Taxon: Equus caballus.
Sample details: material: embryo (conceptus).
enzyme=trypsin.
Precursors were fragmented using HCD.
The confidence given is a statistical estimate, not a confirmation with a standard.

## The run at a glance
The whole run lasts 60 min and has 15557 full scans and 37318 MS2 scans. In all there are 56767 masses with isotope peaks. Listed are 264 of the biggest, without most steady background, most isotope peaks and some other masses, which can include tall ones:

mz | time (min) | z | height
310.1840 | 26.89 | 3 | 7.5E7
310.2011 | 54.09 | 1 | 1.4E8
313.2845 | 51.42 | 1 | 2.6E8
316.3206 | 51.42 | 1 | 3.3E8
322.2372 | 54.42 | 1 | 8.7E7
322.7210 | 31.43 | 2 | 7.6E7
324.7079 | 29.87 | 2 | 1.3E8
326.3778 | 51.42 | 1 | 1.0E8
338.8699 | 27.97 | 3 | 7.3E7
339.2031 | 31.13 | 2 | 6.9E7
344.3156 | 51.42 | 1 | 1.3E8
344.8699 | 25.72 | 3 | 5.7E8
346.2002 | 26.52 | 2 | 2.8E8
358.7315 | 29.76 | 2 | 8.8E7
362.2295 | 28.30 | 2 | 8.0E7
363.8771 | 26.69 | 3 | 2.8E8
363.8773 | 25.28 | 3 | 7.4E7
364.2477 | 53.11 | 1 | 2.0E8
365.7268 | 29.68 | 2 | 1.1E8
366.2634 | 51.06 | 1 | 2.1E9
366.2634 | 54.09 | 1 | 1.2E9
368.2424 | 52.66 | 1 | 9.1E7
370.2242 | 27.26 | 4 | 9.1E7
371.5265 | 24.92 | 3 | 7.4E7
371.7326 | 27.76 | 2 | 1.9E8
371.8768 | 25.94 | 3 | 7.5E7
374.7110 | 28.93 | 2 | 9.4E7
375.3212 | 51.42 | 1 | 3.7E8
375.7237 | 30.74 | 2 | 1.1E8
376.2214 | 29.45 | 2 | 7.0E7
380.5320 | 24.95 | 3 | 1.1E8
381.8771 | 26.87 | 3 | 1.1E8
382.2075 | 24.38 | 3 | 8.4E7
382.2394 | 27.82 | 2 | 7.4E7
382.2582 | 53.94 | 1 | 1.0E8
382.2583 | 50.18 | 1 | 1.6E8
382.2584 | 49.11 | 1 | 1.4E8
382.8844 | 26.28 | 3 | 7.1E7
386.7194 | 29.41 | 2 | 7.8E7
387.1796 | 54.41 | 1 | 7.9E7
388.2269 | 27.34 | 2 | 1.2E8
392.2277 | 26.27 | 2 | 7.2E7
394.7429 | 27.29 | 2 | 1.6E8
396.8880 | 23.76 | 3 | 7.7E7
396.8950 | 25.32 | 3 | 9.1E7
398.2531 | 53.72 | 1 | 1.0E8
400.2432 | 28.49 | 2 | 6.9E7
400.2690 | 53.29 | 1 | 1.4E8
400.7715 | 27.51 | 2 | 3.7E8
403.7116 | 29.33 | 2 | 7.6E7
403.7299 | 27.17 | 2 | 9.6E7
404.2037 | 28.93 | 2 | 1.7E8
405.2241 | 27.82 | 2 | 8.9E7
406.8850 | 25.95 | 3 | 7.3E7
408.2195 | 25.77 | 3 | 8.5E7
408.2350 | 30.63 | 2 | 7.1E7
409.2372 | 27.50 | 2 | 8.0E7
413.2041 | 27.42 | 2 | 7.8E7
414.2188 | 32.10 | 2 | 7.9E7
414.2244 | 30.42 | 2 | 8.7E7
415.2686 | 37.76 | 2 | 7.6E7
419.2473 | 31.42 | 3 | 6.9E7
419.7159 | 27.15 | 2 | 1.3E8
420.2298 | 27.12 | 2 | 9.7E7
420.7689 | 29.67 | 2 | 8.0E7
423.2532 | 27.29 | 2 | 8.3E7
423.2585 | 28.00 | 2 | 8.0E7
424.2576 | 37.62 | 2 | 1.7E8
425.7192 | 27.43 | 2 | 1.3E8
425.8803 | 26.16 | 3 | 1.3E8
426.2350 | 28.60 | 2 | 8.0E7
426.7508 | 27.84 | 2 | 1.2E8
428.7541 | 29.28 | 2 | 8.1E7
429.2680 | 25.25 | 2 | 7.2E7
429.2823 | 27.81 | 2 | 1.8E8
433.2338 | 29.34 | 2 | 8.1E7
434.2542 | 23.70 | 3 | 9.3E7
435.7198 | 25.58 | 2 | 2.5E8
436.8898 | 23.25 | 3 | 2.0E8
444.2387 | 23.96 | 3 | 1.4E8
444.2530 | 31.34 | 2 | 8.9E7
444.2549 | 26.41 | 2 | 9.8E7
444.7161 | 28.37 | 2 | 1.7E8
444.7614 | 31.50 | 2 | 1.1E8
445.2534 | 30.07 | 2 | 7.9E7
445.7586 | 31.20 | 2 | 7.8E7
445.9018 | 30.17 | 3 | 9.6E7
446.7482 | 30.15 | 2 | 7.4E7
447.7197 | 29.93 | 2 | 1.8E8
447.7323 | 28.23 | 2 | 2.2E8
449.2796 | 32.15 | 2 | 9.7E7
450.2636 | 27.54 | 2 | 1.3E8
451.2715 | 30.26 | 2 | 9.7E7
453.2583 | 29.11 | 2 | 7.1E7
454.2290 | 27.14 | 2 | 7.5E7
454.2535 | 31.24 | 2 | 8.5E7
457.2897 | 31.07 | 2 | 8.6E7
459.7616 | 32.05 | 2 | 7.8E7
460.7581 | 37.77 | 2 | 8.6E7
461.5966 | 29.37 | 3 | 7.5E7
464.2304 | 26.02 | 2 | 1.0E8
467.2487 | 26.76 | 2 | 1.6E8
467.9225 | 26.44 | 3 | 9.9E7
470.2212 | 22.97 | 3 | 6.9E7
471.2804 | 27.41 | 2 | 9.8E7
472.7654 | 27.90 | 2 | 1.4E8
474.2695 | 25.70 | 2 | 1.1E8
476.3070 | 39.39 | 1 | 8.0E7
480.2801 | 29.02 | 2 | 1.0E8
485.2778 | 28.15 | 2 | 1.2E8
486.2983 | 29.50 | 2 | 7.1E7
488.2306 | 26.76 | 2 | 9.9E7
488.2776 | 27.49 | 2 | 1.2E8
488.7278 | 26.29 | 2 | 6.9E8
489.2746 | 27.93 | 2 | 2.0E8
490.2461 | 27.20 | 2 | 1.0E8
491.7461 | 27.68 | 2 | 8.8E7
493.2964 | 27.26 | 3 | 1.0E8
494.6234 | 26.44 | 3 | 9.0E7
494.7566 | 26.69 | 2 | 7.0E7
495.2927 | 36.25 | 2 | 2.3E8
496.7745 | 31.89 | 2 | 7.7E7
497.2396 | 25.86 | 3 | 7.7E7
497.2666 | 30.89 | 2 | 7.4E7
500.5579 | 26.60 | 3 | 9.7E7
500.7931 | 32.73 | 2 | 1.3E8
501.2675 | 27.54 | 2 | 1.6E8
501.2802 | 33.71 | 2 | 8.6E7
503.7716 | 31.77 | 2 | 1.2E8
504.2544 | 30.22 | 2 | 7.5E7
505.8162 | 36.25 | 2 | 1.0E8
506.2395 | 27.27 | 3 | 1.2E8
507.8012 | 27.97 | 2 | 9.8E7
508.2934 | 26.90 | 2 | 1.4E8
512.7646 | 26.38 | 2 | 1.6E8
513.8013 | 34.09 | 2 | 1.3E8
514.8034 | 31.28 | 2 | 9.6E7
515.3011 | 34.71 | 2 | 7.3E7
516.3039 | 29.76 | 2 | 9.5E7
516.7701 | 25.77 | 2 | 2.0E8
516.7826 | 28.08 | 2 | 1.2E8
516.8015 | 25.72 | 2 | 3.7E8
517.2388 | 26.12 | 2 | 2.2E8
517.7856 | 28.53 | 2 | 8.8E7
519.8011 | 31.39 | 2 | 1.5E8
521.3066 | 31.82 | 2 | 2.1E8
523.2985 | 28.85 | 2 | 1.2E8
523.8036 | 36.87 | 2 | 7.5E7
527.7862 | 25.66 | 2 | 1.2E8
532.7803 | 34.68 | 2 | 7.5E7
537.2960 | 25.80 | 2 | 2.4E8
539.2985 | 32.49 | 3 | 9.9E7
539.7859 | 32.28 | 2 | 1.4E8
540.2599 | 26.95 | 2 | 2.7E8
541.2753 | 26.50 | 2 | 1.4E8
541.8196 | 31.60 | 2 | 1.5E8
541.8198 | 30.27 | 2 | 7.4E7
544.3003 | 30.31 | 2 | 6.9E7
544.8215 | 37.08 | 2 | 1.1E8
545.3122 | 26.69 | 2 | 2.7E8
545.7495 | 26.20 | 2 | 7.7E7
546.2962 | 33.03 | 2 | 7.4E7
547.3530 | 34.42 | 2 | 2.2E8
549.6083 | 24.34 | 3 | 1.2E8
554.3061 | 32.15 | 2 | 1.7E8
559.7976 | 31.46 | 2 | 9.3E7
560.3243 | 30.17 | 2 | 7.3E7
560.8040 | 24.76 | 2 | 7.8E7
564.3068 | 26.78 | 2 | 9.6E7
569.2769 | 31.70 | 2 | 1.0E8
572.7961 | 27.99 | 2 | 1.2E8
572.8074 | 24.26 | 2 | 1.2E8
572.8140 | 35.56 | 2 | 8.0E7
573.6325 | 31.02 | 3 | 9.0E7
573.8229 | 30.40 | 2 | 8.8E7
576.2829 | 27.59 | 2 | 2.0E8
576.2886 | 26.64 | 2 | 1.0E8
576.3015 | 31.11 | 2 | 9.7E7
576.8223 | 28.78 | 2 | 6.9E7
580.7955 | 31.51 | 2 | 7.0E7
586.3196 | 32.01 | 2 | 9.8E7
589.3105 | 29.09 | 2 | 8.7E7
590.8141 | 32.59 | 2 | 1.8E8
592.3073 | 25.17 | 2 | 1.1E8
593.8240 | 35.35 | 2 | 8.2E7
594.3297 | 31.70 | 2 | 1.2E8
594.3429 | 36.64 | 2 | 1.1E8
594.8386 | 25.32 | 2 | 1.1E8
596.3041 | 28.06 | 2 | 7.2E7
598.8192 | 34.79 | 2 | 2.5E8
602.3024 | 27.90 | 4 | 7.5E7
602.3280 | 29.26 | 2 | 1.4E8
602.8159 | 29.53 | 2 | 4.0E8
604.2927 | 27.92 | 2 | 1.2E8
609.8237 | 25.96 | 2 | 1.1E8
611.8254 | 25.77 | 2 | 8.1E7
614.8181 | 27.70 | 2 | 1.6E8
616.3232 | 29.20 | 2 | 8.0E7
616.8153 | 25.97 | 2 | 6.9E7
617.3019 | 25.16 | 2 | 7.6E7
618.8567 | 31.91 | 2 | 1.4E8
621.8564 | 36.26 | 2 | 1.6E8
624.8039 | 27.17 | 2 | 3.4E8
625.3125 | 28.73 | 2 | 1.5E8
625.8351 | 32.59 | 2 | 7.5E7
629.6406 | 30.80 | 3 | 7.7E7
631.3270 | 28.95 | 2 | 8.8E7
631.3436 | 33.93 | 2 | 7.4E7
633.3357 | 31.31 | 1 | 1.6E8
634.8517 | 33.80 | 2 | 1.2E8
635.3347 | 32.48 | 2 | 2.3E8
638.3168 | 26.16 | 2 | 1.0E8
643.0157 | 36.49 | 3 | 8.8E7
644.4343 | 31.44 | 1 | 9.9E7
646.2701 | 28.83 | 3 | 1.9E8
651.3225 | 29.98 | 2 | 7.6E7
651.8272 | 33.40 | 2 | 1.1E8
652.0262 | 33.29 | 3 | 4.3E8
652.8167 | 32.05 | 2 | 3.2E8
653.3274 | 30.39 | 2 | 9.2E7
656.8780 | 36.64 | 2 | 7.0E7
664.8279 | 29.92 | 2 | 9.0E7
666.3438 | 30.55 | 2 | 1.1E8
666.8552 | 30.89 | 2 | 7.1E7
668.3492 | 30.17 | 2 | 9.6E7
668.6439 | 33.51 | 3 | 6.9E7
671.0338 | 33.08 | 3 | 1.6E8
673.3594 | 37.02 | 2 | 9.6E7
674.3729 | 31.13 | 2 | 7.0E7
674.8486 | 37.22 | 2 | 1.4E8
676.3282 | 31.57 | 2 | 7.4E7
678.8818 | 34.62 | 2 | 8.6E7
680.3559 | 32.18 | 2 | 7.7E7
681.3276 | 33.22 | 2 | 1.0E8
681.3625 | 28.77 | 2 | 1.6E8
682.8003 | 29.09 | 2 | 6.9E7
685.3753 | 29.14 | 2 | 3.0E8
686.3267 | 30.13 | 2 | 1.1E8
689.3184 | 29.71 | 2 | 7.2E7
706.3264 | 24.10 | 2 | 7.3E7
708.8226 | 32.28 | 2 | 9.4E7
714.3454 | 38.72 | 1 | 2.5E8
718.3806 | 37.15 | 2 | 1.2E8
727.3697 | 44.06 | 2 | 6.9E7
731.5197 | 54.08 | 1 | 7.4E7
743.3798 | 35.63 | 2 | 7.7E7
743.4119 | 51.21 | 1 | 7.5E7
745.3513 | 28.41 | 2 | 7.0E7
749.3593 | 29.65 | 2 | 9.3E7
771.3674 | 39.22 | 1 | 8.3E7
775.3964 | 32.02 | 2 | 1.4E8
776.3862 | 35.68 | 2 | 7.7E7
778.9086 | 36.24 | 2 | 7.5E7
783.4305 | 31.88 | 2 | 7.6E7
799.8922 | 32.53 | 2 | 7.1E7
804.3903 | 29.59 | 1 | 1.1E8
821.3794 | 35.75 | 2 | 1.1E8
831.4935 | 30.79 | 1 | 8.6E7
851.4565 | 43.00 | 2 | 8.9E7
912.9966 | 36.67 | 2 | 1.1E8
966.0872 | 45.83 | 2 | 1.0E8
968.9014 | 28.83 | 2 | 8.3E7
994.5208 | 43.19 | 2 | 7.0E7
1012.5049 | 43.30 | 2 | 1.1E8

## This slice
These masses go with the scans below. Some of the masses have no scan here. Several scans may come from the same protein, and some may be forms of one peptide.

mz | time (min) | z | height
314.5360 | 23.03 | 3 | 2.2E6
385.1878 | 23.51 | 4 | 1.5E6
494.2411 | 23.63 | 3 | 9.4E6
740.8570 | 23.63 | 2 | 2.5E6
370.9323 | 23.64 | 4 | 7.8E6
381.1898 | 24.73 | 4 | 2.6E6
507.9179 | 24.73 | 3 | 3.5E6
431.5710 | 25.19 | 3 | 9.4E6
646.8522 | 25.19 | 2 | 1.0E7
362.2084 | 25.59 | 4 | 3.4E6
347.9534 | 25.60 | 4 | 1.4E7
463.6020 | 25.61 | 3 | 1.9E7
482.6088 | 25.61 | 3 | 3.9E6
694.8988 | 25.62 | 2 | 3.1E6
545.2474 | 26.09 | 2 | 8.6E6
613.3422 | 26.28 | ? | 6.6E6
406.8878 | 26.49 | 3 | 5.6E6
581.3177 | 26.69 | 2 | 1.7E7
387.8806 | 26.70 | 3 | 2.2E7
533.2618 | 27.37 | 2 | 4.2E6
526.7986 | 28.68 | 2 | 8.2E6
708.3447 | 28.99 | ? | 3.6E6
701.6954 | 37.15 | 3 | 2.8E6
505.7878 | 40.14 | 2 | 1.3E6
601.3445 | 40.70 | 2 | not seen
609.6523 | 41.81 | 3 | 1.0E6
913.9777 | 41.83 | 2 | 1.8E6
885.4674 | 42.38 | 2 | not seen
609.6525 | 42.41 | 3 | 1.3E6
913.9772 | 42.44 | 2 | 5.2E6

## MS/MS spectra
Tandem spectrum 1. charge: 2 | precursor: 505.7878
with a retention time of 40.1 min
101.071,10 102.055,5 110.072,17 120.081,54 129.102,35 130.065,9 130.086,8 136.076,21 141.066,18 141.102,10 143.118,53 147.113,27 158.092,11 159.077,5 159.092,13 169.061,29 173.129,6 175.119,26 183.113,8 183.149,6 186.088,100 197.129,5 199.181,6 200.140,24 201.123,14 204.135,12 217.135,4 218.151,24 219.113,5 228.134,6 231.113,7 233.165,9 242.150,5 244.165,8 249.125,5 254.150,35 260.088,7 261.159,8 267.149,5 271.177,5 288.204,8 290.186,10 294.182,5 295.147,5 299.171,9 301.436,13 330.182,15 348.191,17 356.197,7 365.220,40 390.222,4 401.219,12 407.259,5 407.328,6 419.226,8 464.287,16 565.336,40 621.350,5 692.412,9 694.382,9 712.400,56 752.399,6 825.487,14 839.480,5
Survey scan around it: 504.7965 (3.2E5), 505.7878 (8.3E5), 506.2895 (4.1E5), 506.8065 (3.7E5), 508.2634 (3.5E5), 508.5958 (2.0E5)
Peptide call: ANIFTVFAK (confidence 99%)
Protein: Complex I assembly factor ACAD9, mitochondrial (ACAD9, A0A9L0SIX4)
Marked peaks:
* 147.113 = y1 +K
* 218.151 = y2 +A
* 365.220 = y3 +F
* 464.287 = y4 +V
* 565.336 = y5 +T
* 712.400 = y6 +F
* 825.487 = y7 +I
* 186.088 = b2 +AN
* 299.171 = b3 +I
* 129.102 = y1-H2O
* 130.086 = y1-NH3
* 200.140 = y2-H2O
* 201.123 = y2-NH3
* 348.191 = y3-NH3
* 169.061 = b2-NH3
* 158.092 = a2
* 271.177 = a3
* 219.113 = internal FA
* 228.134 = internal NI
* 231.113 = internal FT-H2O
* 233.165 = internal IF-CO
* 249.125 = internal FT
* 261.159 = internal IF
* 419.226 = internal TVFA
* 120.081 = imm F

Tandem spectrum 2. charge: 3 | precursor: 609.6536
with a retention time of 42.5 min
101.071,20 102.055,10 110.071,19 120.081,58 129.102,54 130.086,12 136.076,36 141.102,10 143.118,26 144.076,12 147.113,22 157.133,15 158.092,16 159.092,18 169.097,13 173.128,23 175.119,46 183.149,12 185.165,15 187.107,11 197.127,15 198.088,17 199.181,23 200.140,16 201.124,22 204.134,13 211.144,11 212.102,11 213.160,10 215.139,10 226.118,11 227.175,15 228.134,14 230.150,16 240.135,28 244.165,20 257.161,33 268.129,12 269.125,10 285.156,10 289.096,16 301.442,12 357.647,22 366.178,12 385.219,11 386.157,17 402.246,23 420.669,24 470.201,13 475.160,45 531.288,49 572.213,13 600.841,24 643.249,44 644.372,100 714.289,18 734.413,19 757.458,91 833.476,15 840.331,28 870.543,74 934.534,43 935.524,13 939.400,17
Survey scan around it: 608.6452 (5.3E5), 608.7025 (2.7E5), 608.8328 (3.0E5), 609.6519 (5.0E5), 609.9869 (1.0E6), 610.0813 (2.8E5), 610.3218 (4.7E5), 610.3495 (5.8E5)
Peptide call: [Carbamidomethyl]-AC[Carbamidomethyl]ADPAAGSVILLENLR (confidence 85%)
Protein: Phosphoglycerate kinase 1 (PGK1, P00559)
Marked peaks:
* 175.119 = y1 +R
* 402.246 = y3 +NL
* 531.288 = y4 +E
* 644.372 = y5 +L
* 757.458 = y6 +L
* 870.543 = y7 +I
* 734.413 = y14^2+
* 289.096 = b2 +[Carbamidomethyl]-AC[Carbamidomethyl]
* 475.160 = b4 +AD
* 572.213 = b5 +P
* 643.249 = b6 +A
* 714.289 = b7 +A
* 158.092 = y1-NH3
* 385.219 = y3-NH3
* 840.331 = b9-H2O
* 939.400 = b10-H2O
* 101.071 = a1
* 141.102 = internal PA-CO
* 169.097 = internal PA
* 185.165 = internal VI-CO
* 187.107 = internal SV
* 199.181 = internal IL-CO
* 200.140 = internal NL-CO
* 213.160 = internal VI
* 227.175 = internal IL
* 228.134 = internal NL
* 240.135 = internal PAA
* 102.055 = imm E

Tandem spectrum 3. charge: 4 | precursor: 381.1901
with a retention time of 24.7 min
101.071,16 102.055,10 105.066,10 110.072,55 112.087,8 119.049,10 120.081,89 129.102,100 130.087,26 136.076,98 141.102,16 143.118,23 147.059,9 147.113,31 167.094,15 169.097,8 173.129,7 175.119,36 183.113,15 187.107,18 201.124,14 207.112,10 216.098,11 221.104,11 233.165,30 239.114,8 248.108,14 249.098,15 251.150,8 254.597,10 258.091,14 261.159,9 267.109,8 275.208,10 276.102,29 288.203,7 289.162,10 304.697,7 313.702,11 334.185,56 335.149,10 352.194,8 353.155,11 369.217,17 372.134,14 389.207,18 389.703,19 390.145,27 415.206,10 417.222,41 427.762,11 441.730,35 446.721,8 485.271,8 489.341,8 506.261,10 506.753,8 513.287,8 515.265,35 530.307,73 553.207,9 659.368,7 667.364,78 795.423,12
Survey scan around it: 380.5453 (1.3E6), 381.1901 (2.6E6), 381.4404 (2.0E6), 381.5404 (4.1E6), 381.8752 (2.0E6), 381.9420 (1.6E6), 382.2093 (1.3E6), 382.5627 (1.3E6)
Peptide call: [Carbamyl]-MTNYDVEHTIKK (confidence 85%)
Protein: Annexin (ANXA6, F6W787)
Marked peaks:
* 147.113 = y1 +K
* 275.208 = y2 +K
* 489.341 = y4 +TI
* 313.702 = y5^2+ +H
* 427.762 = y7^2+ +VE
* 485.271 = y8^2+ +D
* 276.102 = b2 +[Carbamyl]-MT
* 390.145 = b3 +N
* 553.207 = b4 +Y
* 129.102 = y1-H2O
* 130.087 = y1-NH3
* 304.697 = y5-H2O^2+
* 369.217 = y6-H2O^2+
* 258.091 = b2-H2O
* 372.134 = b3-H2O
* 147.059 = a1
* 248.108 = a2
* 102.055 = imm E
* 110.072 = imm H
* 136.076 = imm Y

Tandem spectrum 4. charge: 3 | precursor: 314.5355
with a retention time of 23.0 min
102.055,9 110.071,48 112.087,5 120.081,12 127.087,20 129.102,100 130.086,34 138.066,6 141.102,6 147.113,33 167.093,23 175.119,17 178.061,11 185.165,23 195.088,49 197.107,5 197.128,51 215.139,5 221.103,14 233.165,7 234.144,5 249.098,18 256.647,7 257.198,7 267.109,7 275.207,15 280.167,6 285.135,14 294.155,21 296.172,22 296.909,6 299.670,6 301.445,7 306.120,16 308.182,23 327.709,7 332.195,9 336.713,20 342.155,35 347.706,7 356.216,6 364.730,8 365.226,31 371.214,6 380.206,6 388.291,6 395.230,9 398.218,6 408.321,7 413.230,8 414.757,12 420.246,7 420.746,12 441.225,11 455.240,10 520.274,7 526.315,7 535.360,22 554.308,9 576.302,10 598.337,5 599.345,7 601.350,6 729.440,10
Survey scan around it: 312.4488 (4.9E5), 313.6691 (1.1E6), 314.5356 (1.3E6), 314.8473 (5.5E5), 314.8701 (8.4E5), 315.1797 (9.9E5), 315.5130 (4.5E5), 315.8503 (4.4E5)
Peptide call: LVGHFIKK (confidence 99%)
Protein: Uridine phosphorylase (UPP1, F6UCN5)
Marked peaks:
* 147.113 = y1 +K
* 275.207 = y2 +K
* 388.291 = y3 +I
* 535.360 = y4 +F
* 336.713 = y5^2+ +H
* 729.440 = y6 +G
* 365.226 = y6^2+
* 414.757 = y7^2+ +V
* 554.308 = b5
* 129.102 = y1-H2O
* 130.086 = y1-NH3
* 257.198 = y2-H2O
* 185.165 = a2
* 526.315 = a5
* 294.155 = internal VGH
* 342.155 = internal GHF
* 398.218 = internal HFI
* 441.225 = internal VGHF
* 455.240 = internal GHFI
* 110.071 = imm H
* 120.081 = imm F

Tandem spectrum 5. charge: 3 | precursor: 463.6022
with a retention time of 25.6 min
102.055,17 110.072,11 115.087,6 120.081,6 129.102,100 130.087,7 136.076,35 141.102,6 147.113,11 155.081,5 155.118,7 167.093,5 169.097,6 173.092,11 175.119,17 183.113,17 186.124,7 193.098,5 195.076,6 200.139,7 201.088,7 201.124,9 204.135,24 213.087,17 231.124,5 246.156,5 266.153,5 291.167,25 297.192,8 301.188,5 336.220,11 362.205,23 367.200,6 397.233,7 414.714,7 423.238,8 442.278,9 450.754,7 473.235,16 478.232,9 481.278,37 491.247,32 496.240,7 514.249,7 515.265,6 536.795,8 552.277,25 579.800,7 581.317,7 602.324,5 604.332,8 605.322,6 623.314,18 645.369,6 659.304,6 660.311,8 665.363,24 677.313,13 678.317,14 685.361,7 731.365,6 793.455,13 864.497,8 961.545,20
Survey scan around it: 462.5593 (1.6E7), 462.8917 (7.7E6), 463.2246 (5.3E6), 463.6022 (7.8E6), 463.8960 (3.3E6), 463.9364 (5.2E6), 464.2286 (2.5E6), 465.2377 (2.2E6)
Peptide call: VKAEPAKIETFR (confidence 99%)
Protein: Phosphoglycerate kinase 1 (PGK1, P00559)
Marked peaks:
* 175.119 = y1 +R
* 423.238 = y3 +TF
* 552.277 = y4 +E
* 665.363 = y5 +I
* 793.455 = y6 +K
* 397.233 = y6^2+
* 864.497 = y7 +A
* 961.545 = y8 +P
* 481.278 = y8^2+
* 581.317 = y10^2+ +AE
* 645.369 = y11^2+ +K
* 536.795 = y9-H2O^2+
* 141.102 = b3-H2O^2+
* 297.192 = internal PAK
* 491.247 = internal IETF
* 102.055 = imm E
* 120.081 = imm F

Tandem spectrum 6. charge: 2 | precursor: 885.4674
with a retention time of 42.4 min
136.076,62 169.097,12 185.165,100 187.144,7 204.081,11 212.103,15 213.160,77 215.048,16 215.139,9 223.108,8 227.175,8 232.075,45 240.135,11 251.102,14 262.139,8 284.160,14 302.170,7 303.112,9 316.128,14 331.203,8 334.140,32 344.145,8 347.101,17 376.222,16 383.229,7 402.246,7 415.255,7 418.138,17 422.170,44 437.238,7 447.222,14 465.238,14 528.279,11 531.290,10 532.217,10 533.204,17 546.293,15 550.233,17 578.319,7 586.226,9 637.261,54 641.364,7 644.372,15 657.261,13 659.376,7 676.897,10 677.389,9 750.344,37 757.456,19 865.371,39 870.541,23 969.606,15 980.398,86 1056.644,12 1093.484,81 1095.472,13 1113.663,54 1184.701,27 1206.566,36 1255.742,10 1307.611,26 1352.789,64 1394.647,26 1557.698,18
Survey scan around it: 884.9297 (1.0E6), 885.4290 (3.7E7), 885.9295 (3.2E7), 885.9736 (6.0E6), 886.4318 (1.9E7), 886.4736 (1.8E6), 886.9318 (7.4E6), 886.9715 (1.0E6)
Against scan 2, this peptide measures about 57.02 Da lighter. Recurring here: scan 2's y3, y4, y5, y6 and y7. Shifted by that mass: scan 2's b2 to 232.075, b4 to 418.138, b6 to 586.226, b7 to 657.261.
Peptide call: AC[Carbamidomethyl]ADPAAGSVILLENLR (confidence 99%)
Protein: Phosphoglycerate kinase 1 (PGK1, P00559)
Marked peaks:
* 402.246 = y3 +NLR
* 531.290 = y4 +E
* 644.372 = y5 +L
* 757.456 = y6 +L
* 870.541 = y7 +I
* 969.606 = y8 +V
* 1056.644 = y9 +S
* 1113.663 = y10 +G
* 1184.701 = y11 +A
* 1255.742 = y12 +A
* 1352.789 = y13 +P
* 676.897 = y13^2+
* 232.075 = b2 +AC[Carbamidomethyl]
* 303.112 = b3 +A
* 418.138 = b4 +D
* 586.226 = b6 +PA
* 657.261 = b7 +A
* 204.081 = a2
* 240.135 = internal PAA
* 347.101 = internal C[Carbamidomethyl]AD
Another precursor seems to contribute: LVYSTLIDDLSQC[Carbamidomethyl]DK/2 at m/z 885.44, with b2 213.160, y2 262.139, b3 376.222, y3 422.170, y4 550.233, y5 637.261, b6 677.389, y6 750.344, y7 865.371, y8 980.398, y9 1093.484, y10 1206.566, y11 1307.611, y12 1394.647

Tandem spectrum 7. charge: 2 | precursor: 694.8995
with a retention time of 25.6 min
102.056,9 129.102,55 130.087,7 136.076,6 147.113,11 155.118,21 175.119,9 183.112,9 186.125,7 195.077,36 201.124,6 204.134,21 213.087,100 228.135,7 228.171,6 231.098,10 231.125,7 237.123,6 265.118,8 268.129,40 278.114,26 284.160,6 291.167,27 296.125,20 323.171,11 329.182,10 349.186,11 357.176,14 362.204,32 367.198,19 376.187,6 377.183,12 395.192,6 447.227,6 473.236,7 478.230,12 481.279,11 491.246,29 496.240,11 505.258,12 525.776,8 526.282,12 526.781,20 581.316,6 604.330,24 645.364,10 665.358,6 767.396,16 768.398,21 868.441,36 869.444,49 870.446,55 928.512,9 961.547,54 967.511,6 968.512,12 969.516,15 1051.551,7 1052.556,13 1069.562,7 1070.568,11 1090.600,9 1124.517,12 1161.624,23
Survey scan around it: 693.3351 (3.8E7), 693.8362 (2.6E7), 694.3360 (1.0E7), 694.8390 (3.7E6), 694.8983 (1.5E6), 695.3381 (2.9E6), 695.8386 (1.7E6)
Same neutral mass as scan 5, in a different charge state and at about the same time. The peaks in common include scan 5's y1, y5, y8, y8^2+, y10^2+ and y11^2+.
Peptide call: VKAEPAKIETFR (confidence 90%)
Protein: Phosphoglycerate kinase 1 (PGK1, P00559)
Marked peaks:
* 175.119 = y1 +R
* 665.358 = y5
* 961.547 = y8 +PAK
* 481.279 = y8^2+
* 1090.600 = y9 +E
* 1161.624 = y10 +A
* 581.316 = y10^2+
* 645.364 = y11^2+ +K
* 228.171 = b2 +VK
* 102.056 = imm E

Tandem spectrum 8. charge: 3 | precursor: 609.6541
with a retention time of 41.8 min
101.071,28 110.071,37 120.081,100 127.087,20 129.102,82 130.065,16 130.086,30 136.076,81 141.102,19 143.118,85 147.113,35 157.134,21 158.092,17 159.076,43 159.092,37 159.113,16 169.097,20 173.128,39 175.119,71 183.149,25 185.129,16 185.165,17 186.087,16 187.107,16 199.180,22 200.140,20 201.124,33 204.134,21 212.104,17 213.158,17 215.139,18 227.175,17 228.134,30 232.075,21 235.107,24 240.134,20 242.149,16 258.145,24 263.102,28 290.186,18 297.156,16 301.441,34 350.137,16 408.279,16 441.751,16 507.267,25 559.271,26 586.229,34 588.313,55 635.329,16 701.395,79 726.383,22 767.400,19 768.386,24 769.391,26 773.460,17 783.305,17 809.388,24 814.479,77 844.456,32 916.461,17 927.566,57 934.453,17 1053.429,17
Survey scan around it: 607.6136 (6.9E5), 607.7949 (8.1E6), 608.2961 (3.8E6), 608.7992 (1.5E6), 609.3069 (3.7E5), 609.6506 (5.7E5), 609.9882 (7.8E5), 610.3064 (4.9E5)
Peptide call: AC[Carbamidomethyl]ADPAAGSVILLE[Carbamidomethyl]NLR (confidence 40%)
Protein: Phosphoglycerate kinase 1 (PGK1, P00559), if the peptide is right
Marked peaks:
* 175.119 = y1 +R
* 588.313 = y4 +E[Carbamidomethyl]NL
* 701.395 = y5 +L
* 814.479 = y6 +L
* 927.566 = y7 +I
* 232.075 = b2 +AC[Carbamidomethyl]
* 586.229 = b6
* 158.092 = y1-NH3
* 783.305 = b9-H2O
* 240.134 = internal PAA
* 297.156 = internal PAAG

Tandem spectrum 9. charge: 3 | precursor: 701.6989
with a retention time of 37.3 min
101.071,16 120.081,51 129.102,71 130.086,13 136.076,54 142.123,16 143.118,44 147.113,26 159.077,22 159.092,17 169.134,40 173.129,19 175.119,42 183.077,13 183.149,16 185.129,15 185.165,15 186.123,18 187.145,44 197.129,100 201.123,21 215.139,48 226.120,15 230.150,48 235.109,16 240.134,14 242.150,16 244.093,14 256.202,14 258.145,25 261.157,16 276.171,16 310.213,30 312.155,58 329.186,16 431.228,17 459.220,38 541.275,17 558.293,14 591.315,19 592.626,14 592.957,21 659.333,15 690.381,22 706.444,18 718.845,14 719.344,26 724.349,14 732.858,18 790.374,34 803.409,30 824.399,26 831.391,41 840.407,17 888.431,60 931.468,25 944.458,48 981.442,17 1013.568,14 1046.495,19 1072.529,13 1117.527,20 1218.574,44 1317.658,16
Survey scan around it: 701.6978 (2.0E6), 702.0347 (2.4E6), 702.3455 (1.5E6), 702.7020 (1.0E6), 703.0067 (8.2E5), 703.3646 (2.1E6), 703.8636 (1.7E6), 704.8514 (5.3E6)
Peptide call: ITLPVDFVTADKFDEH[Carbamidomethyl]AK (confidence 45%) or ITLPVDFVTADKFDE[Carbamidomethyl]HAK (confidence 25%)
Protein: a variant or close relative of Phosphoglycerate kinase 1 (PGK1, P00559), if the peptide is right
Marked peaks, taking the likeliest candidate:
* 147.113 = y1 +K
* 541.275 = y4 +EH[Carbamidomethyl]A
* 931.468 = y7 +KFD
* 1046.495 = y8 +D
* 1117.527 = y9 +A
* 1218.574 = y10 +T
* 1317.658 = y11 +V
* 659.333 = y11^2+
* 732.858 = y12^2+ +F
* 790.374 = y13^2+ +D
* 888.431 = y15^2+ +PV
* 592.626 = y15^3+
* 215.139 = b2 +IT
* 129.102 = y1-H2O
* 130.086 = y1-NH3
* 201.123 = y2-NH3
* 724.349 = y12-NH3^2+
* 831.391 = y14-NH3^2+
* 197.129 = b2-H2O
* 310.213 = b3-H2O
* 187.145 = a2
* 312.155 = internal PVD
* 558.293 = internal PVDFV
* 120.081 = imm F
* 592.957 = y15^3+ M+1

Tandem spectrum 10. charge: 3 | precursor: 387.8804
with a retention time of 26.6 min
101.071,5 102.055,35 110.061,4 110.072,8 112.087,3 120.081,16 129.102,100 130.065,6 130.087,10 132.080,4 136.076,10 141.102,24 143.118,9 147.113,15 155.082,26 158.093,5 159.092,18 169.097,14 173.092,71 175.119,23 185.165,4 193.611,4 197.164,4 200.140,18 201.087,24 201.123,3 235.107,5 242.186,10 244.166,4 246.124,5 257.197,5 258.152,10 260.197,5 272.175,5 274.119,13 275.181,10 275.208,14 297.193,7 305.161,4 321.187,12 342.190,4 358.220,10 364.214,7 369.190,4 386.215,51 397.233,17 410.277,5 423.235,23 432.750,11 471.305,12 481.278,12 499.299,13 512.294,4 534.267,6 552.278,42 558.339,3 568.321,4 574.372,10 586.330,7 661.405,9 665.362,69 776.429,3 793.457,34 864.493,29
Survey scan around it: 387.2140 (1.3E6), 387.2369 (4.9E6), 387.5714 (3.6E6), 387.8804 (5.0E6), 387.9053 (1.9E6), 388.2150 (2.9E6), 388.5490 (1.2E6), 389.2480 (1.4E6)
Compared with scan 7, this peptide measures about 227.17 Da lighter. The peaks in common include scan 7's y1, y5 and y8^2+.
Peptide call: AEPAKIETFR (confidence 99%)
Protein: Phosphoglycerate kinase 1 (PGK1, P00559)
Marked peaks:
* 175.119 = y1 +R
* 423.235 = y3 +TF
* 552.278 = y4 +E
* 665.362 = y5 +I
* 793.457 = y6 +K
* 397.233 = y6^2+
* 864.493 = y7 +A
* 432.750 = y7^2+
* 481.278 = y8^2+ +P
* 321.187 = y8^3+
* 201.087 = b2 +AE
* 158.093 = y1-NH3
* 305.161 = y2-NH3
* 534.267 = y4-H2O
* 776.429 = y6-NH3
* 173.092 = a2
* 141.102 = internal PA-CO
* 169.097 = internal PA
* 200.140 = internal AK
* 242.186 = internal KI
* 297.193 = internal PAK
* 410.277 = internal PAKI
* 102.055 = imm E
* 112.087 = imm R-NH3
* 120.081 = imm F

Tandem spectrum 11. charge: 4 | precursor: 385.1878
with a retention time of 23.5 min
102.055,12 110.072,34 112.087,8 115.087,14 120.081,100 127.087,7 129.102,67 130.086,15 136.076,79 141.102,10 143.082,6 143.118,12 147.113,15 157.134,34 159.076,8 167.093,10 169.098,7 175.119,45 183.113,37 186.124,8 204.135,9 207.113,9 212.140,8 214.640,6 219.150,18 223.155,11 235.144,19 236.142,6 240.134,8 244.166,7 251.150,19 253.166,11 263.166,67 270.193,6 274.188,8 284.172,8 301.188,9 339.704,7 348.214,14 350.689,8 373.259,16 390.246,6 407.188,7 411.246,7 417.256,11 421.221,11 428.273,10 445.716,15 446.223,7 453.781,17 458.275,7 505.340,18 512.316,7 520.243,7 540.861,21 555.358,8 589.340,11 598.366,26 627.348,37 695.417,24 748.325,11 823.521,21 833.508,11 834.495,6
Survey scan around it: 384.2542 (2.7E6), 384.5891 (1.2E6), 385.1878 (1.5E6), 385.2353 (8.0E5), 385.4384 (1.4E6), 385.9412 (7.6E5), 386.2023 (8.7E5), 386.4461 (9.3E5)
Peptide call: AINEAYKED[Carbamidomethyl]YHK (confidence 20%) or AINEAYKE[Carbamidomethyl]DYHK (confidence 15%)
Protein: Annexin (ANXA6, F6W787), if the peptide is right
Marked peaks, taking the likeliest candidate:
* 147.113 = y1 +K
* 284.172 = y2 +H
* 748.325 = y5 +ED[Carbamidomethyl]Y
* 520.243 = y7^2+ +YK
* 129.102 = y1-H2O
* 130.086 = y1-NH3
* 157.134 = a2
* 102.055 = imm E
* 110.072 = imm H
* 136.076 = imm Y

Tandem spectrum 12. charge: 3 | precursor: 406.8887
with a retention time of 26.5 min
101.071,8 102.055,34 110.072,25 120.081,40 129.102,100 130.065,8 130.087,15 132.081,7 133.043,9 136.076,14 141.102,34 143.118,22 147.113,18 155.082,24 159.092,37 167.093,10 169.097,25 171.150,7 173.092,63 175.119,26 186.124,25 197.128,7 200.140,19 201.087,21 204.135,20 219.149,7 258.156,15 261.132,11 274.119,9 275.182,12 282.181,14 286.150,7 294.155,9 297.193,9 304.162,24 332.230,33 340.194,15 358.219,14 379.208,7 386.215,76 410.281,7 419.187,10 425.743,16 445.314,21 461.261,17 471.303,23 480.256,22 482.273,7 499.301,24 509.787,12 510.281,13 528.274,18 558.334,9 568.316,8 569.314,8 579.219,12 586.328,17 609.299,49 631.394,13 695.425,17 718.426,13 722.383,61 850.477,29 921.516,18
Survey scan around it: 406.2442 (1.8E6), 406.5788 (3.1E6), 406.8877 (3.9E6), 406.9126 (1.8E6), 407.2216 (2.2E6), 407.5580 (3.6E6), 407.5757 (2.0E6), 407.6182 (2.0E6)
Peptide call: no confident match

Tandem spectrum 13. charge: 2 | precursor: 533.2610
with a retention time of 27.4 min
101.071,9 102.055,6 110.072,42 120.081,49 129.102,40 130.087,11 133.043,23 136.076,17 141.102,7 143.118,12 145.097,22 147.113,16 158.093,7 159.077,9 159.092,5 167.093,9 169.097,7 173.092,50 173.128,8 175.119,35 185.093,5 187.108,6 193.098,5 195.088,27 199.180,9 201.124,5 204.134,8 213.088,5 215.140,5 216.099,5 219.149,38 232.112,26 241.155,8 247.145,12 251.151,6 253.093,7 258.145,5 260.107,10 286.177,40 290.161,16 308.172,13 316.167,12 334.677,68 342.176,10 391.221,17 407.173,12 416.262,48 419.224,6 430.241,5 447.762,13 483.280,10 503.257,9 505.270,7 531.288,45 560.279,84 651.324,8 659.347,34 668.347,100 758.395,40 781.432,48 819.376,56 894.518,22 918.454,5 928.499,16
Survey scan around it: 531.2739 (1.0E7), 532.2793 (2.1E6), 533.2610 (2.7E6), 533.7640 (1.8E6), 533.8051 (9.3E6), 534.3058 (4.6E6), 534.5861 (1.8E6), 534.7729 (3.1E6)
Peptide call: FVC[Carbamidomethyl]VGGSPSR (confidence 99%)
Protein: Uridine phosphorylase (UPP1, F6UCN5)
Marked peaks:
* 175.119 = y1 +R
* 503.257 = y5
* 560.279 = y6 +G
* 659.347 = y7 +V
* 819.376 = y8 +C[Carbamidomethyl]
* 918.454 = y9 +V
* 247.145 = b2 +FV
* 407.173 = b3 +C[Carbamidomethyl]
* 158.093 = y1-NH3
* 342.176 = y3-NH3
* 219.149 = a2
* 120.081 = imm F
* 133.043 = imm C(cam)

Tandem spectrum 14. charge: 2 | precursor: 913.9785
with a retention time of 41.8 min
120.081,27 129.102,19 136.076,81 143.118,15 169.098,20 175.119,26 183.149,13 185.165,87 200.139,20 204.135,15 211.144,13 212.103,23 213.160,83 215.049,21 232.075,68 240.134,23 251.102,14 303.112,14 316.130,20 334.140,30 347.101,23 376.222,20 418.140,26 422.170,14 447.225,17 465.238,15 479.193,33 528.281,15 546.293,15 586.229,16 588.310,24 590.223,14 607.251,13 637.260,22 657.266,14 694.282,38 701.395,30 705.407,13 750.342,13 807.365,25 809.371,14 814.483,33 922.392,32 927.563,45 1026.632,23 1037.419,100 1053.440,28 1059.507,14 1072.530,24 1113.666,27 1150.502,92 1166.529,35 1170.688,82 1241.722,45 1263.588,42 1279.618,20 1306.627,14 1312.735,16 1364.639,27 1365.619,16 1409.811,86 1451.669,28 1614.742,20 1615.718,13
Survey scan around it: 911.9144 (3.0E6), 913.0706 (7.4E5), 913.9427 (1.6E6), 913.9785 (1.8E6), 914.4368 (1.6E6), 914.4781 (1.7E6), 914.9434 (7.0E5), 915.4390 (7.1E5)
Compared with scan 6, the neutral mass is about 57.02 Da heavier. Shared peaks include that scan's b2, b3, b4, b6 and b7. Shifted by that mass: scan 6's y4 to 588.310, y5 to 701.395, y6 to 814.483, y7 to 927.563, y8 to 1026.632.
Peptide call: AC[Carbamidomethyl]ADPAAGSVILLE[Carbamidomethyl]NLR (confidence 70%)
Protein: Phosphoglycerate kinase 1 (PGK1, P00559), if the peptide is right
Marked peaks:
* 175.119 = y1 +R
* 588.310 = y4 +E[Carbamidomethyl]NL
* 701.395 = y5 +L
* 814.483 = y6 +L
* 927.563 = y7 +I
* 1026.632 = y8 +V
* 1113.666 = y9 +S
* 1170.688 = y10 +G
* 1241.722 = y11 +A
* 1409.811 = y13 +PA
* 705.407 = y13^2+
* 232.075 = b2 +AC[Carbamidomethyl]
* 303.112 = b3 +A
* 418.140 = b4 +D
* 586.229 = b6 +PA
* 657.266 = b7 +A
* 240.134 = internal PAA
* 347.101 = internal C[Carbamidomethyl]AD

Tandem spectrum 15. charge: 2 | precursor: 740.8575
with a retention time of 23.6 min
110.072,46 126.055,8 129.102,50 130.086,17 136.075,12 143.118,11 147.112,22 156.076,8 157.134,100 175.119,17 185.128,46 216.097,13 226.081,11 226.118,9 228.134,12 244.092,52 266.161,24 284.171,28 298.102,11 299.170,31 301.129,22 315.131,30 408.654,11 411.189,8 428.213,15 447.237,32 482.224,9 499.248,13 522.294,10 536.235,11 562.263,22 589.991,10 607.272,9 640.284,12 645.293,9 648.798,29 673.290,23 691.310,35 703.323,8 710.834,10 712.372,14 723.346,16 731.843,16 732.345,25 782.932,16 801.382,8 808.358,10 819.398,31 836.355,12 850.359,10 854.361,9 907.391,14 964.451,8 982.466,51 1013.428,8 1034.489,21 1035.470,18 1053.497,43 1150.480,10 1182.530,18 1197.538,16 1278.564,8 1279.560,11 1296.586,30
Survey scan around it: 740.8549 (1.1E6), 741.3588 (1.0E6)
Peptide call: AINEAYKEDYHK (confidence 99%)
Protein: Annexin (ANXA6, F6W787)
Marked peaks:
* 147.112 = y1 +K
* 284.171 = y2 +H
* 447.237 = y3 +Y
* 562.263 = y4 +D
* 691.310 = y5 +E
* 819.398 = y6 +K
* 982.466 = y7 +Y
* 1053.497 = y8 +A
* 1182.530 = y9 +E
* 1296.586 = y10 +N
* 648.798 = y10^2+
* 185.128 = b2 +AI
* 299.170 = b3 +N
* 428.213 = b4 +E
* 499.248 = b5 +A
* 1034.489 = b9
* 1197.538 = b10 +Y
* 129.102 = y1-H2O
* 130.086 = y1-NH3
* 266.161 = y2-H2O
* 673.290 = y5-H2O
* 801.382 = y6-H2O
* 964.451 = y7-H2O
* 1035.470 = y8-H2O
* 1278.564 = y10-H2O
* 1279.560 = y10-NH3
* 640.284 = y10-NH3^2+
* 411.189 = b4-NH3
* 482.224 = b5-NH3
* 645.293 = b6-NH3
* 157.134 = a2
* 731.843 = parent-H2O^2+
* 732.345 = parent-NH3^2+
* 216.097 = internal NE-CO
* 226.081 = internal NE-H2O
* 228.134 = internal IN
* 244.092 = internal NE
* 301.129 = internal YH
* 315.131 = internal NEA
* 536.235 = internal YKED
* 110.072 = imm H
* 136.075 = imm Y

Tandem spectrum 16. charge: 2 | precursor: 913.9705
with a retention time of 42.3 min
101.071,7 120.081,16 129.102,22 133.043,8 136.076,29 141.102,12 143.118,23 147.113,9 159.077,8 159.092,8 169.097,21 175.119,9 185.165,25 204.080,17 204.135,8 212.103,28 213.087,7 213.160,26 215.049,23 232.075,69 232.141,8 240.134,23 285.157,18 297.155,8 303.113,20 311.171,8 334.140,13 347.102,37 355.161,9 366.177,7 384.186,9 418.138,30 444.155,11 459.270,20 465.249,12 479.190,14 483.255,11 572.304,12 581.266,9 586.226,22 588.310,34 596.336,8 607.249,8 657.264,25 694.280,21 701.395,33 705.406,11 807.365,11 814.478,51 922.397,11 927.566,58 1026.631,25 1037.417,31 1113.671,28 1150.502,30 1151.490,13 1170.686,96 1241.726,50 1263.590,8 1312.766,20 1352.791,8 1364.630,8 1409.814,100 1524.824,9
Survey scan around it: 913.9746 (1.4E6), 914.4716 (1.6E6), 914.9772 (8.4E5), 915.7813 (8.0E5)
Peptide call: AC[Carbamidomethyl]ADPAAGSVILLE[Carbamidomethyl]NLR (confidence 25%)
Protein: Phosphoglycerate kinase 1 (PGK1, P00559), if the peptide is right
Marked peaks:
* 175.119 = y1 +R
* 588.310 = y4 +E[Carbamidomethyl]NL
* 701.395 = y5 +L
* 814.478 = y6 +L
* 927.566 = y7 +I
* 1026.631 = y8 +V
* 1113.671 = y9 +S
* 1170.686 = y10 +G
* 1241.726 = y11 +A
* 1312.766 = y12 +A
* 1409.814 = y13 +P
* 705.406 = y13^2+
* 1524.824 = y14 +D
* 232.075 = b2 +AC[Carbamidomethyl]
* 303.113 = b3 +A
* 418.138 = b4 +D
* 586.226 = b6 +PA
* 657.264 = b7 +A
* 204.080 = a2
* 141.102 = internal PA-CO
* 169.097 = internal PA
* 185.165 = internal VI-CO
* 213.087 = internal DP
* 213.160 = internal VI
* 240.134 = internal PAA
* 297.155 = internal PAAG
* 347.102 = internal C[Carbamidomethyl]AD
* 355.161 = internal ADPA
* 384.186 = internal PAAGS
* 444.155 = internal C[Carbamidomethyl]ADP
* 483.255 = internal PAAGSV
* 133.043 = imm C(cam)

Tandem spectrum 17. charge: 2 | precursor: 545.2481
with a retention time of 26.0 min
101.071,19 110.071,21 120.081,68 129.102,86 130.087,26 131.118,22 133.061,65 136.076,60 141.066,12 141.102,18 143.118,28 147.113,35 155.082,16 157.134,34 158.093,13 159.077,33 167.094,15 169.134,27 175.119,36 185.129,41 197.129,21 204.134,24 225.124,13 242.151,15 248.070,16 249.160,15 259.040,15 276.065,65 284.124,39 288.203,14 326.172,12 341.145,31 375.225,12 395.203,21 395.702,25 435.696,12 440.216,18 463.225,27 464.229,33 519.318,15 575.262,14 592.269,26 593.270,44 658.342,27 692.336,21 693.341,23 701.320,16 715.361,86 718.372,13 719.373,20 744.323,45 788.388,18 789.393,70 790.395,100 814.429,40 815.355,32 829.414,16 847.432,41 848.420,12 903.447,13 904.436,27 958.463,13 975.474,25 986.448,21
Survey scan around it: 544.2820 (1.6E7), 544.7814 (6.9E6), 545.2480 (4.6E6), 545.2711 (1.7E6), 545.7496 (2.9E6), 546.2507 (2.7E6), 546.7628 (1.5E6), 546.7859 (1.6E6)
Peptide call: DC[Carbamidomethyl]VGPE[Carbamidomethyl]VEK (confidence 70%)
Protein: Phosphoglycerate kinase 1 (PGK1, P00559), if the peptide is right
Marked peaks:
* 147.113 = y1 +K
* 375.225 = y3 +VE
* 658.342 = y5 +PE[Carbamidomethyl]
* 715.361 = y6 +G
* 814.429 = y7 +V
* 276.065 = b2 +DC[Carbamidomethyl]
* 129.102 = y1-H2O
* 130.087 = y1-NH3
* 248.070 = a2

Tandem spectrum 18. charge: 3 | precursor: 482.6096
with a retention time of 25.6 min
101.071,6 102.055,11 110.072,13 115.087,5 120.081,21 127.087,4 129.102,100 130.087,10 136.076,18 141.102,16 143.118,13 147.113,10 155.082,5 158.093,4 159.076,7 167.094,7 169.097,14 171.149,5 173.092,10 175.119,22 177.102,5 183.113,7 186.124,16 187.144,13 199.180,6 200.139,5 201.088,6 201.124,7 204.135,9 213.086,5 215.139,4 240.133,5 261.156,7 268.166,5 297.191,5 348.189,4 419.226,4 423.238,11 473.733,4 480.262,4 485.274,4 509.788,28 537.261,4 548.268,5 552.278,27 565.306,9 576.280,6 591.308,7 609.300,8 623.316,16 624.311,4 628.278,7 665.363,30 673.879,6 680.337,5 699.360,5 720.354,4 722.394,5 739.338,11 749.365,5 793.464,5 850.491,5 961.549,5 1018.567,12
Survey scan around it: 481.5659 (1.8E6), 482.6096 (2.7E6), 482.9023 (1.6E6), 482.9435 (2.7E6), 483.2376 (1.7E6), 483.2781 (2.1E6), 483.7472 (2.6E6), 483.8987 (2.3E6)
Peptide call: [Carbamidomethyl]-VKAEPAKIETFR (confidence 30%) or VK[Carbamidomethyl]AEPAKIETFR (confidence 25%) or VKAE[Carbamidomethyl]PAKIETFR (confidence 10%) or VKAEPAK[Carbamidomethyl]IETFR (confidence 10%)
Protein: Phosphoglycerate kinase 1 (PGK1, P00559), if the peptide is right
Marked peaks, taking the likeliest candidate:
* 175.119 = y1 +R
* 423.238 = y3 +TF
* 552.278 = y4 +E
* 665.363 = y5 +I
* 793.464 = y6 +K
* 961.549 = y8 +PA
* 485.274 = b4
* 158.093 = y1-NH3
* 268.166 = b2-NH3
* 565.306 = b5-NH3
* 129.102 = a1
* 297.191 = internal PAK
* 102.055 = imm E
* 120.081 = imm F

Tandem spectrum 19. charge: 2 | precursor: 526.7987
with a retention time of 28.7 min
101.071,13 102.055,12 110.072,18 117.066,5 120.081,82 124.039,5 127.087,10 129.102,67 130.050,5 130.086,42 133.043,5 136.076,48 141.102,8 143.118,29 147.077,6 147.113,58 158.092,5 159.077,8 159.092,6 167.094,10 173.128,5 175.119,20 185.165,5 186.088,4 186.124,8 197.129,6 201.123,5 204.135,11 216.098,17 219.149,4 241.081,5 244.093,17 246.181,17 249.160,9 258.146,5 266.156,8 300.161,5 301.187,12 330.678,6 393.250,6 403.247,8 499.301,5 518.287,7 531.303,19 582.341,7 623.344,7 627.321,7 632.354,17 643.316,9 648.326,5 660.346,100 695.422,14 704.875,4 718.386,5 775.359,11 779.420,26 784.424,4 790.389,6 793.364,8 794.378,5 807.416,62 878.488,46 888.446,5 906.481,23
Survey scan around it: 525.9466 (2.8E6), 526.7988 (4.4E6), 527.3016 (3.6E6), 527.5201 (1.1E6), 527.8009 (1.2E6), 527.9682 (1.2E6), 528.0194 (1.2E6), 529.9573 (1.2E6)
Peptide call: RVFQEFVK (confidence 98%)
Protein: Annexin (ANXA6, F6W787)
Marked peaks:
* 147.113 = y1 +K
* 246.181 = y2 +V
* 393.250 = y3 +F
* 403.247 = b3 +RVF
* 531.303 = b4 +Q
* 266.156 = b4^2+
* 660.346 = b5 +E
* 330.678 = b5^2+
* 807.416 = b6 +F
* 906.481 = b7 +V
* 129.102 = y1-H2O
* 130.086 = y1-NH3
* 643.316 = b5-NH3
* 790.389 = b6-NH3
* 632.354 = a5
* 779.420 = a6
* 878.488 = a7
* 518.287 = parent-NH3^2+
* 101.071 = imm Q
* 102.055 = imm E
* 120.081 = imm F

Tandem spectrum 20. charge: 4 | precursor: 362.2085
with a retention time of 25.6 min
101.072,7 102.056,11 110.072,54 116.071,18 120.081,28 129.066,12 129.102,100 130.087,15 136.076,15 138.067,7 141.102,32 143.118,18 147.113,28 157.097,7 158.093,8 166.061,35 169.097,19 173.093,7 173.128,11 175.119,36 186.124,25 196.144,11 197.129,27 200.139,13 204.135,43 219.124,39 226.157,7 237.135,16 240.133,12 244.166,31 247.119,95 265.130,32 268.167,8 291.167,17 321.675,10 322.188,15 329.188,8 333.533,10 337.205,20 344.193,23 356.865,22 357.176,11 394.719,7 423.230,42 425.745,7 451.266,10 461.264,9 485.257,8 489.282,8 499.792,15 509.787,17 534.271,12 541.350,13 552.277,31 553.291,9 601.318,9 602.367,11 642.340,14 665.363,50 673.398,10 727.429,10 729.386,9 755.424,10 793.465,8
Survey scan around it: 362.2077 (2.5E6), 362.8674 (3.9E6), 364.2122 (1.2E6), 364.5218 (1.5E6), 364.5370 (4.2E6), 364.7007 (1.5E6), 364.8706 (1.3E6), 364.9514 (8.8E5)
Relative to scan 5, the neutral mass is about 57.02 Da heavier. Recurring here: that scan's y1, y3, y4 and y5. Shifted by that mass, divided by the ion's charge: scan 5's y6^2+ to 425.745, y8^2+ to 509.787.
Peptide call: VKAEPAK[Carbamidomethyl]IETFR (confidence 50%) or [Carbamidomethyl]-VKAEPAKIETFR (confidence 20%)
Protein: Phosphoglycerate kinase 1 (PGK1, P00559), if the peptide is right
Marked peaks, taking the likeliest candidate:
* 175.119 = y1 +R
* 322.188 = y2 +F
* 423.230 = y3 +T
* 552.277 = y4 +E
* 665.363 = y5 +I
* 425.745 = y6^2+ +K[Carbamidomethyl]
* 461.264 = y7^2+ +A
* 509.787 = y8^2+ +P
* 158.093 = y1-NH3
* 534.271 = y4-H2O
* 601.318 = y10-NH3^2+
* 141.102 = b3-H2O^2+
* 102.056 = imm E
* 120.081 = imm F

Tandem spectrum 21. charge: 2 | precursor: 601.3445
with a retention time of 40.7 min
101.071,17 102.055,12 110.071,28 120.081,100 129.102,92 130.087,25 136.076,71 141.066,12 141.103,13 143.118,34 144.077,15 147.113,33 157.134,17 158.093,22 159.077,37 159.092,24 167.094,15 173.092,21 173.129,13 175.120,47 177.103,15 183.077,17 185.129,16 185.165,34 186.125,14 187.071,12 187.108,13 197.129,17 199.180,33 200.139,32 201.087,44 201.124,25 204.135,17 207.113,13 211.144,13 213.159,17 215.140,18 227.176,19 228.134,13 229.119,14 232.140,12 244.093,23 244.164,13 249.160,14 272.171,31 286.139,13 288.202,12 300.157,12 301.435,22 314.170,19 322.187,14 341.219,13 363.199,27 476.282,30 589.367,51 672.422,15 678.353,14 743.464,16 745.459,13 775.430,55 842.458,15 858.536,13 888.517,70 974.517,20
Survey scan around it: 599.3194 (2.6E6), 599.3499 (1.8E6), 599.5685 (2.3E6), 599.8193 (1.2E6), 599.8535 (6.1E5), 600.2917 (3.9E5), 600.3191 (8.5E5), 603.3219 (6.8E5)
Peptide call: EAILE[Carbamidomethyl]LITSR (confidence 90%)
Protein: Annexin (ANXA6, F6W787)
Marked peaks:
* 175.120 = y1 +R
* 363.199 = y3 +TS
* 476.282 = y4 +I
* 589.367 = y5 +L
* 775.430 = y6 +E[Carbamidomethyl]
* 888.517 = y7 +L
* 201.087 = b2 +EA
* 314.170 = b3 +I
* 158.093 = y1-NH3
* 183.077 = b2-H2O
* 102.055 = a1
* 173.092 = a2

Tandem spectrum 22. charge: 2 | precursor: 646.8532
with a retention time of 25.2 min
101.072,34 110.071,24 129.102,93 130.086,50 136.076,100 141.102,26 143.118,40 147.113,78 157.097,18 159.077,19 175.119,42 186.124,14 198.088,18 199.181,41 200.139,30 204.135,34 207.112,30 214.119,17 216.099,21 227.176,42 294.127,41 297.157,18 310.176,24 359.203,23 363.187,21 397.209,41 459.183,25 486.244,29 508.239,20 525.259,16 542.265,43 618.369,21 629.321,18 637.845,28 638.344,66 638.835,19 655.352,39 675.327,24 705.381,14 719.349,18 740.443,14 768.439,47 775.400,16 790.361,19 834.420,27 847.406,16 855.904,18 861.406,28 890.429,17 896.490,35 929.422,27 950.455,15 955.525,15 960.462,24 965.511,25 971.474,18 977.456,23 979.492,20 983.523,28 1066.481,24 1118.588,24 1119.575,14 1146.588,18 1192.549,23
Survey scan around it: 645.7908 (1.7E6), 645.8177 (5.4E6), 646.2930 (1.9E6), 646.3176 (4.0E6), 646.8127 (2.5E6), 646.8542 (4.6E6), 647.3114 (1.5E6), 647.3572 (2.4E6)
Peptide call: QRQEIIQSYK (confidence 99%)
Protein: Annexin (ANXA6, F6W787)
Marked peaks:
* 147.113 = y1 +K
* 310.176 = y2 +Y
* 397.209 = y3 +S
* 525.259 = y4 +Q
* 638.344 = y5 +I
* 542.265 = b4
* 655.352 = b5 +I
* 768.439 = b6 +I
* 896.490 = b7 +Q
* 983.523 = b8 +S
* 1146.588 = b9 +Y
* 129.102 = y1-H2O
* 130.086 = y1-NH3
* 508.239 = y4-NH3
* 965.511 = b8-H2O
* 101.072 = a1
* 740.443 = a6
* 955.525 = a8
* 1118.588 = a9
* 637.845 = parent-H2O^2+
* 136.076 = imm Y

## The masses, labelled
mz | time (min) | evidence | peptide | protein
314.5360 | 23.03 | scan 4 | LVGHFIKK | UPP1
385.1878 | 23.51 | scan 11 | AINEAYKED[Carbamidomethyl]YHK (only a guess) | ANXA6, if the peptide is right
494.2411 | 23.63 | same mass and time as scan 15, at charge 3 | AINEAYKEDYHK | ANXA6
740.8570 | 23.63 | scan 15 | AINEAYKEDYHK | ANXA6
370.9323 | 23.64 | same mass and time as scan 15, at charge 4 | AINEAYKEDYHK | ANXA6
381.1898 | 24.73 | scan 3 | [Carbamyl]-MTNYDVEHTIKK | ANXA6
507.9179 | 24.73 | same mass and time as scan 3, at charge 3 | [Carbamyl]-MTNYDVEHTIKK | ANXA6
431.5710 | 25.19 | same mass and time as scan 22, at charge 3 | QRQEIIQSYK | ANXA6
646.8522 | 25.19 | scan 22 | QRQEIIQSYK | ANXA6
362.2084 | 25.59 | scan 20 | VKAEPAK[Carbamidomethyl]IETFR (uncertain) | PGK1, if the peptide is right
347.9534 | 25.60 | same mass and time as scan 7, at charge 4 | VKAEPAKIETFR | PGK1
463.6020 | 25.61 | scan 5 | VKAEPAKIETFR | PGK1
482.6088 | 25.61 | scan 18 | [Carbamidomethyl]-VKAEPAKIETFR (only a guess) | PGK1, if the peptide is right
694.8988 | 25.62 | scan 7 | VKAEPAKIETFR | PGK1
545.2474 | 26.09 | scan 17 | DC[Carbamidomethyl]VGPE[Carbamidomethyl]VEK (uncertain) | PGK1, if the peptide is right
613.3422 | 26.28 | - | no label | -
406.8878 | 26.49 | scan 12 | no label | -
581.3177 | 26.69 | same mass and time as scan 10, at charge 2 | AEPAKIETFR | PGK1
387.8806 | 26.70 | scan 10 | AEPAKIETFR | PGK1
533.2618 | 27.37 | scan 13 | FVC[Carbamidomethyl]VGGSPSR | UPP1
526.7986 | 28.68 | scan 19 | RVFQEFVK | ANXA6
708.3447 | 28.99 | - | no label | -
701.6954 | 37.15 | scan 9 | ITLPVDFVTADKFDEH[Carbamidomethyl]AK (only a guess) | a variant or close relative of PGK1, if the peptide is right
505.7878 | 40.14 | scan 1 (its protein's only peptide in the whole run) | ANIFTVFAK | ACAD9 (rests on one peptide)
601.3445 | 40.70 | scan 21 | EAILE[Carbamidomethyl]LITSR | ANXA6
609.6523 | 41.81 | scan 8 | AC[Carbamidomethyl]ADPAAGSVILLE[Carbamidomethyl]NLR (only a guess) | PGK1, if the peptide is right
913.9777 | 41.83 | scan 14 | AC[Carbamidomethyl]ADPAAGSVILLE[Carbamidomethyl]NLR (uncertain) | PGK1, if the peptide is right
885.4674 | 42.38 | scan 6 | AC[Carbamidomethyl]ADPAAGSVILLENLR | PGK1
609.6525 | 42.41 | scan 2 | [Carbamidomethyl]-AC[Carbamidomethyl]ADPAAGSVILLENLR | PGK1
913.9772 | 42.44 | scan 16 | AC[Carbamidomethyl]ADPAAGSVILLE[Carbamidomethyl]NLR (only a guess) | PGK1, if the peptide is right

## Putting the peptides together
- Scans 2, 5, 6, 7 and 10: 3 peptides of Phosphoglycerate kinase 1 (PGK1, P00559). These scans cover residues 107-123 and 140-151 of its 417 residues. Scans 8, 9, 14, 16, 17, 18 and 20 may belong here too.
- Scans 3, 15, 19, 21 and 22: 5 peptides of Annexin (ANXA6, F6W787). These scans cover residues 41-50, 54-63, 472-483 and 555-574 of its 667 residues. Scan 11 may belong here too.
- Scans 4 and 13: 2 peptides of Uridine phosphorylase (UPP1, F6UCN5). These scans cover residues 55-64 and 298-305 of its 313 residues.